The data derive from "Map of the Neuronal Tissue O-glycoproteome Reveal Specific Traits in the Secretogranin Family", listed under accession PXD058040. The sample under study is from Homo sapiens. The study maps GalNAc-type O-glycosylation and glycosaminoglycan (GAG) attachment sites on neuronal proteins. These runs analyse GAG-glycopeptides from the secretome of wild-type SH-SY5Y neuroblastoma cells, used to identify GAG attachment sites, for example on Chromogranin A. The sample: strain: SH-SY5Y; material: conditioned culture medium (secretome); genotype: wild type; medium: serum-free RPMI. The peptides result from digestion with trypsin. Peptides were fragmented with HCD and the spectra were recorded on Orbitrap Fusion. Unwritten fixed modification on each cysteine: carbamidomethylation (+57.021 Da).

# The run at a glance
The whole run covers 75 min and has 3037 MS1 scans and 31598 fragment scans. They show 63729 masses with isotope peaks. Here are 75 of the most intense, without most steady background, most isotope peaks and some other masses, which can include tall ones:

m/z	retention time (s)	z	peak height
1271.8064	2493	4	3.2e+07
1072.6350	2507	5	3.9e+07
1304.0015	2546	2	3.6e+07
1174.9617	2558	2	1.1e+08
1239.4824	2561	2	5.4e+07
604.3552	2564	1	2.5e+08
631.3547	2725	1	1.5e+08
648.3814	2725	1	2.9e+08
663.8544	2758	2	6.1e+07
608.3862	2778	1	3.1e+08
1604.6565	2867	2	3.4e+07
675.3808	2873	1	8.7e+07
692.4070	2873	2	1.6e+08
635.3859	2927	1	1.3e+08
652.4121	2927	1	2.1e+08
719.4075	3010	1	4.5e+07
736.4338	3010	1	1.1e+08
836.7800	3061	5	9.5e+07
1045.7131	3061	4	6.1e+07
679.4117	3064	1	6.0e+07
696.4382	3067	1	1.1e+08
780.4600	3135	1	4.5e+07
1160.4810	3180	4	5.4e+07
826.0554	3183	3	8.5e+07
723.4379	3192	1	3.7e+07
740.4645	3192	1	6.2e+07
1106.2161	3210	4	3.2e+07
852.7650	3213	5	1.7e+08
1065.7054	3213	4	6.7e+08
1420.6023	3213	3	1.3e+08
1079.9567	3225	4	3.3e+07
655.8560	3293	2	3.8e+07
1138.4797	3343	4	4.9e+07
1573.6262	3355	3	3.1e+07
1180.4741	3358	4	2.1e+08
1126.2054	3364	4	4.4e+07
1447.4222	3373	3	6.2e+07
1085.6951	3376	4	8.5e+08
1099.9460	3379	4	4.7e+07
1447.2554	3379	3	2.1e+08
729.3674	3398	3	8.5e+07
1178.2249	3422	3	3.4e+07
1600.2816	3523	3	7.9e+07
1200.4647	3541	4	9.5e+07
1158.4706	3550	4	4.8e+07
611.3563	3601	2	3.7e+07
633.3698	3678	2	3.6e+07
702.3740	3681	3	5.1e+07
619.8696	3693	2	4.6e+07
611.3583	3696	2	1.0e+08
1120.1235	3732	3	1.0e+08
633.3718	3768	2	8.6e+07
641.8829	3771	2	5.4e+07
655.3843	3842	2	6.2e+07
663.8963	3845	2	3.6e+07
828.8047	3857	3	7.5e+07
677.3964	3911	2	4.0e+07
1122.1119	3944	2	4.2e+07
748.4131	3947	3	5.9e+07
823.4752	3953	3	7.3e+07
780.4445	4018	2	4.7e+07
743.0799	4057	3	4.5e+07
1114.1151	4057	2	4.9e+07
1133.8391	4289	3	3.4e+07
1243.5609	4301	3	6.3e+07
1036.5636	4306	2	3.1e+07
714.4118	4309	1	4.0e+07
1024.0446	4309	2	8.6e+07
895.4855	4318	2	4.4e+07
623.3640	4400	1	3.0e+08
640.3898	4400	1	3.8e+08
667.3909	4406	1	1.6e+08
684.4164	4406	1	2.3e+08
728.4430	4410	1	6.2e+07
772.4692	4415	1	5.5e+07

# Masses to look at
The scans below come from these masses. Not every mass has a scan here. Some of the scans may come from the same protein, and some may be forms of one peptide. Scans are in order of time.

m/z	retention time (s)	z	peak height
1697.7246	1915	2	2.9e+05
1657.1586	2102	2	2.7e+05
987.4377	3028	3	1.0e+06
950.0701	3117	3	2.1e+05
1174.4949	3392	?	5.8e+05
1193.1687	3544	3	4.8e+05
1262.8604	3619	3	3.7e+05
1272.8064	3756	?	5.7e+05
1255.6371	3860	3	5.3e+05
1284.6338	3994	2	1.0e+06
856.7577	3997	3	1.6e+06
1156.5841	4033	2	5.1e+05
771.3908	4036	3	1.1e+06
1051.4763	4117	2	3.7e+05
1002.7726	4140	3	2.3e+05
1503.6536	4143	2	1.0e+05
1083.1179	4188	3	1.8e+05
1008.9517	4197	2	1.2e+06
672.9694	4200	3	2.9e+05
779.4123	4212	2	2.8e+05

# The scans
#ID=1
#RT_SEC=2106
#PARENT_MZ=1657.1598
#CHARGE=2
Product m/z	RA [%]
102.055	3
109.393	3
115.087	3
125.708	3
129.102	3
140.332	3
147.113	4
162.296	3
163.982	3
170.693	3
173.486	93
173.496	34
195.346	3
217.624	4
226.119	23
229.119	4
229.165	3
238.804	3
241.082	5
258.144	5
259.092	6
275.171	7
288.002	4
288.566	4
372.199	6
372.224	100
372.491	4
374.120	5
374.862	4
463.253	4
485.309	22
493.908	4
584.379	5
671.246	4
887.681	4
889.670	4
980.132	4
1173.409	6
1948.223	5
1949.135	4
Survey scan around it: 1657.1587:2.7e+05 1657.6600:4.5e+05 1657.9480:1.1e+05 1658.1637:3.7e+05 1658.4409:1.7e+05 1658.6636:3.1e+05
Ions assigned: 372.22 y3, 485.31 y4, 275.17 y2, 1173.41 b10-18, 374.12 int(EED), 258.14 y2-17, 584.38 y5, 671.25 b6-18, 229.12 b2, 147.11 y1, 102.06 a1, 129.10 y1-18
Top candidate: EVEEDSEDEEMSEDEEDDSSGEEVVIPQK (confidence 60%)
Source protein: Nucleolin (NCL, P19338), if the peptide is right

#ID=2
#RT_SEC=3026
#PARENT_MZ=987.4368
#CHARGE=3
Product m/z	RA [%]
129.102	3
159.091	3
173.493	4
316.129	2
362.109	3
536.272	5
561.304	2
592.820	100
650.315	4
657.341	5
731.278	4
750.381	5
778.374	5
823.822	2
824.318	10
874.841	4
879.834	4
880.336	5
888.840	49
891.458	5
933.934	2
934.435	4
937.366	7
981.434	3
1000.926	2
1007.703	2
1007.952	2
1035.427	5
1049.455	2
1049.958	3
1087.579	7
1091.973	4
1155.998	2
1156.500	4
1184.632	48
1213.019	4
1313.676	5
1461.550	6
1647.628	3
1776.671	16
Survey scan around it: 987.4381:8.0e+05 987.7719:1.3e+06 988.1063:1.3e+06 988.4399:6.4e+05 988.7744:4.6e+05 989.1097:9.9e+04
Ions assigned: 592.82 y10^2, 888.84 b14^2, 1184.63 y10, 1776.67 b14, 824.32 b13^2, 937.37 b15^2, 1087.58 y9, 1461.55 b12, 1313.68 y11, 891.46 y7, 536.27 y4, 750.38 y12^2, 880.34 b14-18^2 13C, 778.37 y6, 657.34 y11^2, 1035.43 b17^2, 731.28 b12^2, 650.32 y5, 1091.97 b18^2, 1156.50 b19^2 13C, 879.83 b14-18^2, 1213.02 b20^2, 159.09 immonium W, 129.10 y1-18, 1647.63 b13, 981.43 parent-18^3, 316.13 int(EW), 1156.00 b19^2
Top candidate: KPEDWDEEMDGEWEPPVIQNPEYK (confidence 90%)
Source protein: Calreticulin (CALR, P27797)

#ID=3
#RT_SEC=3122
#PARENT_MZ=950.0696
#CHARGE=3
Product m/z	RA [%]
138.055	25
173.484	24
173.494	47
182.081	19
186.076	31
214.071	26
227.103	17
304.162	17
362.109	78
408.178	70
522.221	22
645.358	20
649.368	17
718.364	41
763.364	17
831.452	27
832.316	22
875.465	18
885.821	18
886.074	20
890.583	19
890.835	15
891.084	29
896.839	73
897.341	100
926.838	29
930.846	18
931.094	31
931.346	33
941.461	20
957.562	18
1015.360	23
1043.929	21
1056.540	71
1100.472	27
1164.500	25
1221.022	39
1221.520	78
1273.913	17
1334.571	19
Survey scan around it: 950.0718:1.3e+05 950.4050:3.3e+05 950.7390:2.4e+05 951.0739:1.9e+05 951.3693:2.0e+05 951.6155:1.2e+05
Ions assigned: 897.34 b14^2 13C, 1221.52 b20^2 13C, 896.84 b14^2, 1056.54 y9, 408.18 y3, 1221.02 b20^2, 832.32 b13^2, 522.22 y4, 182.08 y1, 649.37 int(PPVIQN), 227.10 b4-17^2, 763.36 y6
Top candidate: KPEDWDEEM(ox)DGEWEPPVIQNPEY (confidence 85%)
Source protein: Calreticulin (CALR, P27797)

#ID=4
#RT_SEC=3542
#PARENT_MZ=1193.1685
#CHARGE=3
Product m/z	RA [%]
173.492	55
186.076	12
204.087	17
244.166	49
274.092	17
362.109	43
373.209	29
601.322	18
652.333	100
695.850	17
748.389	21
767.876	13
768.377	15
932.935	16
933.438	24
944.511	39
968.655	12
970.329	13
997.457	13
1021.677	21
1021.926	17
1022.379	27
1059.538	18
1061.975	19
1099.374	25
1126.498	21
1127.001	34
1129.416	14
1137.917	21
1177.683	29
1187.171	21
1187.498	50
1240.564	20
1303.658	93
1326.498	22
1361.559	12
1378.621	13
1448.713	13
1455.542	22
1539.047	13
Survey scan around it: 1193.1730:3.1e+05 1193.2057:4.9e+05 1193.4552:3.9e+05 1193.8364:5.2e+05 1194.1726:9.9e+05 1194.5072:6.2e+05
Ions assigned: 652.33 y11^2, 1303.66 y11, 1187.50 parent-17^3, 244.17 y2, 944.51 y8, 1127.00 y20^2 13C, 373.21 y3, 1099.37 b10, 933.44 y17^2 13C, 1455.54 b13, 1326.50 b12, 1126.50 y20^2, 1187.17 parent-18^3, 748.39 y6, 1061.98 y19^2, 601.32 y5, 1059.54 y9, 695.85 y12^2, 932.94 y17^2, 768.38 y14^2 13C, 997.46 y18^2, 970.33 b9, 767.88 y14^2
Top candidate: EDDSSSDSFENLEEESNESGSPFDPVFEVEPK (confidence 90%)
Source protein: Activity-dependent neuroprotector homeobox protein (ADNP, Q9H2P0)

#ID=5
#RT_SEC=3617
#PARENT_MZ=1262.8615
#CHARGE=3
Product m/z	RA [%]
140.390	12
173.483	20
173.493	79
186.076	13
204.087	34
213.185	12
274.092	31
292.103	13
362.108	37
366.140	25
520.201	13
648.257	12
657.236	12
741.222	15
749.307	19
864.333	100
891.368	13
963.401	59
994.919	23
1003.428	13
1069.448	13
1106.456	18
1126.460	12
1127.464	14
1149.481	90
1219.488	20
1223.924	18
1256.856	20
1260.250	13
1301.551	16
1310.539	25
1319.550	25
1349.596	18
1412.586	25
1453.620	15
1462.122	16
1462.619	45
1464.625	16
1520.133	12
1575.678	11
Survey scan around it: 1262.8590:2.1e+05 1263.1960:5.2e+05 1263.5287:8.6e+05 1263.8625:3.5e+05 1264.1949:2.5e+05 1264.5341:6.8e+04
Ions assigned: 864.33 y7, 1149.48 y9, 963.40 y8, 1462.62 b25^2 13C, 1310.54 b23-18^2, 1412.59 b24^2, 1319.55 b23^2, 994.92 b17-17^2, 1219.49 b21^2, 1256.86 parent-18^3, 749.31 y6, 1106.46 y19^2, 1349.60 y11, 1462.12 b25^2, 1464.63 y12, 1453.62 b25-17^2, 1003.43 b17^2, 891.37 y15^2, 520.20 y4, 1126.46 b19^2, 648.26 y5, 1575.68 b13
Top candidate: TETYDDYKDETTIDDSIMDADSLWVDTQDDDR (confidence 90%)
Source protein: Microtubule-associated protein 2 (MAP2, P11137)

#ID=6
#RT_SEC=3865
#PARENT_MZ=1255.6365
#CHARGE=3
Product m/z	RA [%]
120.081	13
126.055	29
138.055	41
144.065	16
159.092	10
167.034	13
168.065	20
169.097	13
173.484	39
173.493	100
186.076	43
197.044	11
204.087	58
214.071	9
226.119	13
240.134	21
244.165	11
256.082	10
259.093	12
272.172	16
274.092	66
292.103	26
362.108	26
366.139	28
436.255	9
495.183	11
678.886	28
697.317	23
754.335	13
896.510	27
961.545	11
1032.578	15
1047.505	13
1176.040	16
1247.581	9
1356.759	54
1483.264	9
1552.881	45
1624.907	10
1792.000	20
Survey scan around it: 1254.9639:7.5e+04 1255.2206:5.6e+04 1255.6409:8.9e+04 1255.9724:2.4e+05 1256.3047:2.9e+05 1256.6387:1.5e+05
Ions assigned: 1356.76 y13, 1552.88 y15, 678.89 y13^2, 896.51 y18^2, 697.32 b7, 240.13 int(APA), 1792.00 y18, 272.17 y2, 1032.58 y10, 226.12 int(GAP), 754.34 b8, 120.08 immonium F, 961.55 y9, 436.26 int(PAAPV)
Top candidate: DGQEGPIGPP(ox)GPQGEQGVEGAPAAPVPQVAFSAALSLPR (confidence 35%)
Source protein: EMILIN-1 (EMILIN1, Q9Y6C2), if the peptide is right

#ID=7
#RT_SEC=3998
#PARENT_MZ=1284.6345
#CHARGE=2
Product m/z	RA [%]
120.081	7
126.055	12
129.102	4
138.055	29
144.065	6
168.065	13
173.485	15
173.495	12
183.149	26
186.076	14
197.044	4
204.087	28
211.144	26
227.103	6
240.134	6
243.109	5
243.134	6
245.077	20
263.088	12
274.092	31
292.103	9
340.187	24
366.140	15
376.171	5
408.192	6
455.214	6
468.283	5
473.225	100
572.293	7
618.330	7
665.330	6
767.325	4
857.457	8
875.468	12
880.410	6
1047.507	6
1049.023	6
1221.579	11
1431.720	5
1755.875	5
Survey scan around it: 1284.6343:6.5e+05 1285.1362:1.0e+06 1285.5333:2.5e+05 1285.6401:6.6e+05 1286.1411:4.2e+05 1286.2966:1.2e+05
Ions assigned: 473.23 y4, 340.19 int(IPE), 245.08 y2-18, 875.47 b7, 263.09 y2, 857.46 b7-18, 618.33 int(PYFPI), 120.08 immonium F, 572.29 y5, 408.19 int(PYF), 455.21 y4-18, 665.33 b5, 240.13 b2-18, 376.17 y3, 767.33 int(PEEYTF)
Top candidate: EKPYFPIPEEYTFIQNVPLED (confidence 90%)
Source protein: Heterogeneous nuclear ribonucleoprotein U (HNRNPU, Q00839)

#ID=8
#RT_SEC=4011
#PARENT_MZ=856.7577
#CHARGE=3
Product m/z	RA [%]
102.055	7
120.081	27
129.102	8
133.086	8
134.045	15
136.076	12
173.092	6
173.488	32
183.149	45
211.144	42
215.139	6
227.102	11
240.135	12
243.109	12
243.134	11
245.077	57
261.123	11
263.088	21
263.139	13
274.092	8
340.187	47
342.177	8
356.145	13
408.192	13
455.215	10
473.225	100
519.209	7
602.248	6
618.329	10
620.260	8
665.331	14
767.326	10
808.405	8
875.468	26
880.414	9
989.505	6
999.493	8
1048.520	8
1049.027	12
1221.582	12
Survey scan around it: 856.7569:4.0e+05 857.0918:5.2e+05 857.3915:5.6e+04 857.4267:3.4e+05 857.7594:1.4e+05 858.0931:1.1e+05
Same neutral mass as scan 7, in a different charge state and at about the same time. The peaks in common include that scan's b5, b7, y2 and y4.
Ions assigned: 473.23 y4, 245.08 y2-18, 340.19 int(IPE), 183.15 int(PI-28), 211.14 int(PI), 120.08 immonium F, 875.47 b7, 263.09 y2, 134.05 y1, 665.33 b5, 408.19 int(PYF), 356.15 int(PEE), 243.11 int(QN), 136.08 immonium Y, 1049.03 b17^2 13C, 240.14 b2-18, 243.13 int(LE), 227.10 int(PE), 261.12 int(PY), 767.33 int(PEEYTF), 618.33 int(PYFPI), 455.22 y4-18, 342.18 int(QNV), 1048.52 b17^2, 620.26 int(PEEYT), 519.21 int(PEEY), 102.06 a1, 215.14 int(LE-28)
Top candidate: EKPYFPIPEEYTFIQNVPLED (confidence 90%)
Source protein: Heterogeneous nuclear ribonucleoprotein U (HNRNPU, Q00839)

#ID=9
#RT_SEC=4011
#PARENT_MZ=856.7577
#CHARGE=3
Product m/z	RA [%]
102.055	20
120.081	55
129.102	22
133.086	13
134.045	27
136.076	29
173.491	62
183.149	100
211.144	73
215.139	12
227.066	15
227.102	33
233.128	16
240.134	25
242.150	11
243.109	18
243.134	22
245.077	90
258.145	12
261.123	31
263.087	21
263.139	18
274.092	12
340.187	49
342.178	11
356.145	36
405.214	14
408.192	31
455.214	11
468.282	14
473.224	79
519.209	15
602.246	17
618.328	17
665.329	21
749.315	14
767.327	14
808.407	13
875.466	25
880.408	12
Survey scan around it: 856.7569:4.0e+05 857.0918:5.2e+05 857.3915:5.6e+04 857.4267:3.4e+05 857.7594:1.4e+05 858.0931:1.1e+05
The same precursor as scan 8 and at about the same time. Shared peaks include that scan's b5, b7, y1, y2 and y4.
Ions assigned: 245.08 y2-18, 473.22 y4, 120.08 immonium F, 340.19 int(IPE), 356.15 int(PEE), 408.19 int(PYF), 136.08 immonium Y, 134.05 y1, 875.47 b7, 240.13 b2-18, 263.09 y2, 665.33 b5, 102.06 a1, 618.33 int(PYFPI), 519.21 int(PEEY), 767.33 int(PEEYTF), 258.15 b2, 455.21 y4-18, 342.18 int(QNV)
Top candidate: EKPYFPIPEEYTFIQNVPLED (confidence 90%)
Source protein: Heterogeneous nuclear ribonucleoprotein U (HNRNPU, Q00839)

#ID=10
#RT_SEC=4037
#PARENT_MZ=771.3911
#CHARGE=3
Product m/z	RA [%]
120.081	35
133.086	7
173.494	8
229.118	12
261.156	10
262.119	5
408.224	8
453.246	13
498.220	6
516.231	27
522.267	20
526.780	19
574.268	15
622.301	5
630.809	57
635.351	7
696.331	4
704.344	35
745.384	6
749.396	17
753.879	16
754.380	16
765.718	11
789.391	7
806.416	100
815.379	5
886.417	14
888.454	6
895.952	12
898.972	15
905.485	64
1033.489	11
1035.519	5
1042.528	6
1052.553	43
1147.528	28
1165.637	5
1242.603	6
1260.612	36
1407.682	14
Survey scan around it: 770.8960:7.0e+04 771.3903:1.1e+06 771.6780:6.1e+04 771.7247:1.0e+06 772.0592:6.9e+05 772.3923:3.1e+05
Ions assigned: 806.42 y7, 905.49 y8, 1052.55 y9, 1260.61 b12, 120.08 immonium F, 1147.53 b11, 516.23 b5, 522.27 y4, 526.78 y9^2, 749.40 y6, 898.97 y16^2, 1407.68 b13, 886.42 b9, 453.25 y8^2, 229.12 b2, 765.72 parent-17^3, 1033.49 b10, 261.16 y2, 408.22 y3, 635.35 y5, 789.39 y7-17, 1042.53 y19^2, 888.45 y8-17, 498.22 b5-18, 1242.60 b12-18, 1165.64 y10, 1035.52 y9-17, 815.38 b8, 262.12 int(FN)
Top candidate: VEGTEPTTAFNLFVGNLNFNK (confidence 99%)
Source protein: Nucleolin (NCL, P19338)

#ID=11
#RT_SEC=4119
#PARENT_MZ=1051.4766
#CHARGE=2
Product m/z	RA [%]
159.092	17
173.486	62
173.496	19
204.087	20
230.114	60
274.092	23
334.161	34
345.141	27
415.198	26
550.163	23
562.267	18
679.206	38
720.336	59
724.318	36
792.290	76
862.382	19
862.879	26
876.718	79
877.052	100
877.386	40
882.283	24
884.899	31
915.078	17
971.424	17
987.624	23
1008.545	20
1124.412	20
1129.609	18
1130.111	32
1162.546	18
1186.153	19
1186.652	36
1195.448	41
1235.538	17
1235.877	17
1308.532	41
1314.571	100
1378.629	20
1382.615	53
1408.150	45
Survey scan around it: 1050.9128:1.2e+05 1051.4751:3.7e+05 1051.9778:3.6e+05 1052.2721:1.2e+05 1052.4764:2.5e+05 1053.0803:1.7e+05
Ions assigned: 720.34 b6, 1382.62 y13, 724.32 y7, 334.16 y3, 415.20 b3, 1378.63 b12, 562.27 b4, 159.09 immonium W
Top candidate: DIWFGTPEGEFVSM(ox)GVISD (confidence 90%)
Source protein: Malate dehydrogenase, cytoplasmic (MDH1, P40925)

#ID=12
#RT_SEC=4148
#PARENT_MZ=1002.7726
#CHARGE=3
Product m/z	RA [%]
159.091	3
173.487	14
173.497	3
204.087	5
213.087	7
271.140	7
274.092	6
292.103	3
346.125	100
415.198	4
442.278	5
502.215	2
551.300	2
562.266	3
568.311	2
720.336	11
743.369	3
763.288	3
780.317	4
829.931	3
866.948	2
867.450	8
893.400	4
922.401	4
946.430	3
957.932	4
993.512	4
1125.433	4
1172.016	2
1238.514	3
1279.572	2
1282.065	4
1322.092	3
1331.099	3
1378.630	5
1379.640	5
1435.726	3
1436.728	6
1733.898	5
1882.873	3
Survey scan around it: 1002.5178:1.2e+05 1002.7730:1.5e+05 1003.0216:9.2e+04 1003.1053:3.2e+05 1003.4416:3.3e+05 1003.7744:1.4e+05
Against scan 11, this peptide measures about 904.36 Da heavier. Shared peaks include that scan's b3, b4, b6 and b12. Shifted by that mass: scan 11's y3 to 1238.51 (y12 here).
Ions assigned: 346.13 y3, 720.34 b6, 213.09 int(PD), 1379.64 b12 13C, 1378.63 b12, 415.20 b3, 1125.43 y11, 562.27 b4, 946.43 b8, 159.09 immonium W, 1238.51 y12, 1279.57 b11, 502.22 y5
Top candidate: DIWFGTPEGEFVSM(ox)GVISDGNSYGVPDD (confidence 90%)
Source protein: Malate dehydrogenase, cytoplasmic (MDH1, P40925)

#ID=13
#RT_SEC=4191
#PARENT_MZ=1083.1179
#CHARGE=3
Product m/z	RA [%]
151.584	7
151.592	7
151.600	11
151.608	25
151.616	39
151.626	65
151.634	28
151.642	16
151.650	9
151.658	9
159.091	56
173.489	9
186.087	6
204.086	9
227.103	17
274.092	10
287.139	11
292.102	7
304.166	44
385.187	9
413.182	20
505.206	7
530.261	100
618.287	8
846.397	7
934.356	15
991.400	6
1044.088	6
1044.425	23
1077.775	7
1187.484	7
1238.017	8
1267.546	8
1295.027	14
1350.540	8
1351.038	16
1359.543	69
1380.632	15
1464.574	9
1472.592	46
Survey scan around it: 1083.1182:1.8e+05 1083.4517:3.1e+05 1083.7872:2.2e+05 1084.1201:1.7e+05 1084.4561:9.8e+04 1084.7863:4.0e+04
Ions assigned: 530.26 y4, 1359.54 b24^2, 159.09 immonium W, 1472.59 b26^2, 304.17 y2, 413.18 int(PEW), 227.10 int(EP), 1351.04 b24-17^2, 1380.63 b12, 934.36 y16^2, 1295.03 b23^2, 618.29 b6, 1350.54 b24-18^2, 1267.55 b11, 846.40 b8, 505.21 b5, 186.09 b2
Top candidate: NADGFIDLEEYIGDM(ox)YSHDGNTDEPEWV (confidence 90%)
Source protein: Calumenin (CALU, O43852)

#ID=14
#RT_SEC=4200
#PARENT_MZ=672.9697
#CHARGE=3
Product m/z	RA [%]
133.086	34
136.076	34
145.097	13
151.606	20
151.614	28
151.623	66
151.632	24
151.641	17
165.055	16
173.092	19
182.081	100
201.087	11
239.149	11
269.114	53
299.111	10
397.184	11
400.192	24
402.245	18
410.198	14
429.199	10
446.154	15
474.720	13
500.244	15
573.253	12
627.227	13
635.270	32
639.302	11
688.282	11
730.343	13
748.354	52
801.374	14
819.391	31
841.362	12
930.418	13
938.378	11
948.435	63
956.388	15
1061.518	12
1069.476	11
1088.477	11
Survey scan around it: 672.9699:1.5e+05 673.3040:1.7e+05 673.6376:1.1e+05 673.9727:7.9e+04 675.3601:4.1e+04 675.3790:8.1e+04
Ions assigned: 182.08 y1, 948.44 b9, 269.11 y2, 748.35 b7, 136.08 immonium Y, 635.27 b6, 819.39 b8, 173.09 b2, 956.39 y8, 446.15 int(NEDS), 801.37 b8-18, 627.23 y5, 730.34 b7-18, 145.10 a2, 930.42 b9-18, 1061.52 b10, 841.36 y7, 1069.48 y9, 201.09 int(EA), 938.38 y8-18, 429.20 int(DEAI)
Top candidate: TAFDEAIAELDTLNEDSY (confidence 99%)
Source protein: 14-3-3 protein theta (YWHAQ, P27348)

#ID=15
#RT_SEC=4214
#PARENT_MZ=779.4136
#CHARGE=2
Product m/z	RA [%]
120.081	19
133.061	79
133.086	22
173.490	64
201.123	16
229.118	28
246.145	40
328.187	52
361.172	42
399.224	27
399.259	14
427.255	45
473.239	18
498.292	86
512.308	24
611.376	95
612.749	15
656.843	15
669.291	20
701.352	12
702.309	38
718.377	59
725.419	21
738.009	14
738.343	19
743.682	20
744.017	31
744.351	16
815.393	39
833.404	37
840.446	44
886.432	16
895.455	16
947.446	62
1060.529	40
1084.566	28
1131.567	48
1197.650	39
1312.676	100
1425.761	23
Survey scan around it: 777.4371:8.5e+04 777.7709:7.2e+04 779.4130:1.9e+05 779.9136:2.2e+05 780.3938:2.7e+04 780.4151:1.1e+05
Ions assigned: 1312.68 b12, 611.38 b6, 498.29 b5, 133.06 y1, 947.45 y8, 718.38 y6, 328.19 b3, 1131.57 y10, 427.26 b4, 840.45 b8, 361.17 y3, 246.15 y2, 1060.53 y9, 1197.65 b11, 815.39 y7-18, 833.40 y7, 229.12 y2-17, 1084.57 b10, 399.22 int(DIVA), 1425.76 b13, 725.42 b7, 120.08 immonium F, 473.24 int(DPFI), 399.26 a4, 701.35 y6-17
Top candidate: VDIVAINDPFIDLN (confidence 99%)
Source protein: Glyceraldehyde-3-phosphate dehydrogenase (GAPDH, P04406)

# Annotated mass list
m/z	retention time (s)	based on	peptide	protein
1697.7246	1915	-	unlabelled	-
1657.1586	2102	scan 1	EVEEDSEDEEMSEDEEDDSSGEEVVIPQK (uncertain)	NCL, if the peptide is right
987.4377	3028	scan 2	KPEDWDEEMDGEWEPPVIQNPEYK	CALR
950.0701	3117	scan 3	KPEDWDEEM(ox)DGEWEPPVIQNPEY	CALR
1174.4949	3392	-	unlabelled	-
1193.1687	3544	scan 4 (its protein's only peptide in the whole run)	EDDSSSDSFENLEEESNESGSPFDPVFEVEPK	ADNP (rests on one peptide)
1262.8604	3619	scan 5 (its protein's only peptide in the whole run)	TETYDDYKDETTIDDSIMDADSLWVDTQDDDR	MAP2 (rests on one peptide)
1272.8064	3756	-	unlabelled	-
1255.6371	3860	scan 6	DGQEGPIGPP(ox)GPQGEQGVEGAPAAPVPQVAFSAALSLPR (only a guess)	EMILIN1, if the peptide is right
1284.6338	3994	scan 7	EKPYFPIPEEYTFIQNVPLED	HNRNPU
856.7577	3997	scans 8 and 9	EKPYFPIPEEYTFIQNVPLED	HNRNPU
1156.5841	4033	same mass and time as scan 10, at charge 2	VEGTEPTTAFNLFVGNLNFNK	NCL
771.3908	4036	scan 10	VEGTEPTTAFNLFVGNLNFNK	NCL
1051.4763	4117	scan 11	DIWFGTPEGEFVSM(ox)GVISD	MDH1
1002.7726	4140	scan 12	DIWFGTPEGEFVSM(ox)GVISDGNSYGVPDD	MDH1
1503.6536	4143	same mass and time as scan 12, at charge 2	DIWFGTPEGEFVSM(ox)GVISDGNSYGVPDD	MDH1
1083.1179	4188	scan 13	NADGFIDLEEYIGDM(ox)YSHDGNTDEPEWV	CALU
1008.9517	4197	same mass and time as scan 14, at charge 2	TAFDEAIAELDTLNEDSY	YWHAQ
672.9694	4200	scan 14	TAFDEAIAELDTLNEDSY	YWHAQ
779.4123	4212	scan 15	VDIVAINDPFIDLN	GAPDH

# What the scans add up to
- Scans 2 and 3: 2 peptides of Calreticulin (CALR, P27797). These scans cover residues 249-272 of its 417 residues.
- Scans 11 and 12: 2 peptides of Malate dehydrogenase, cytoplasmic (MDH1, P40925). These scans cover residues 256-283 of its 334 residues.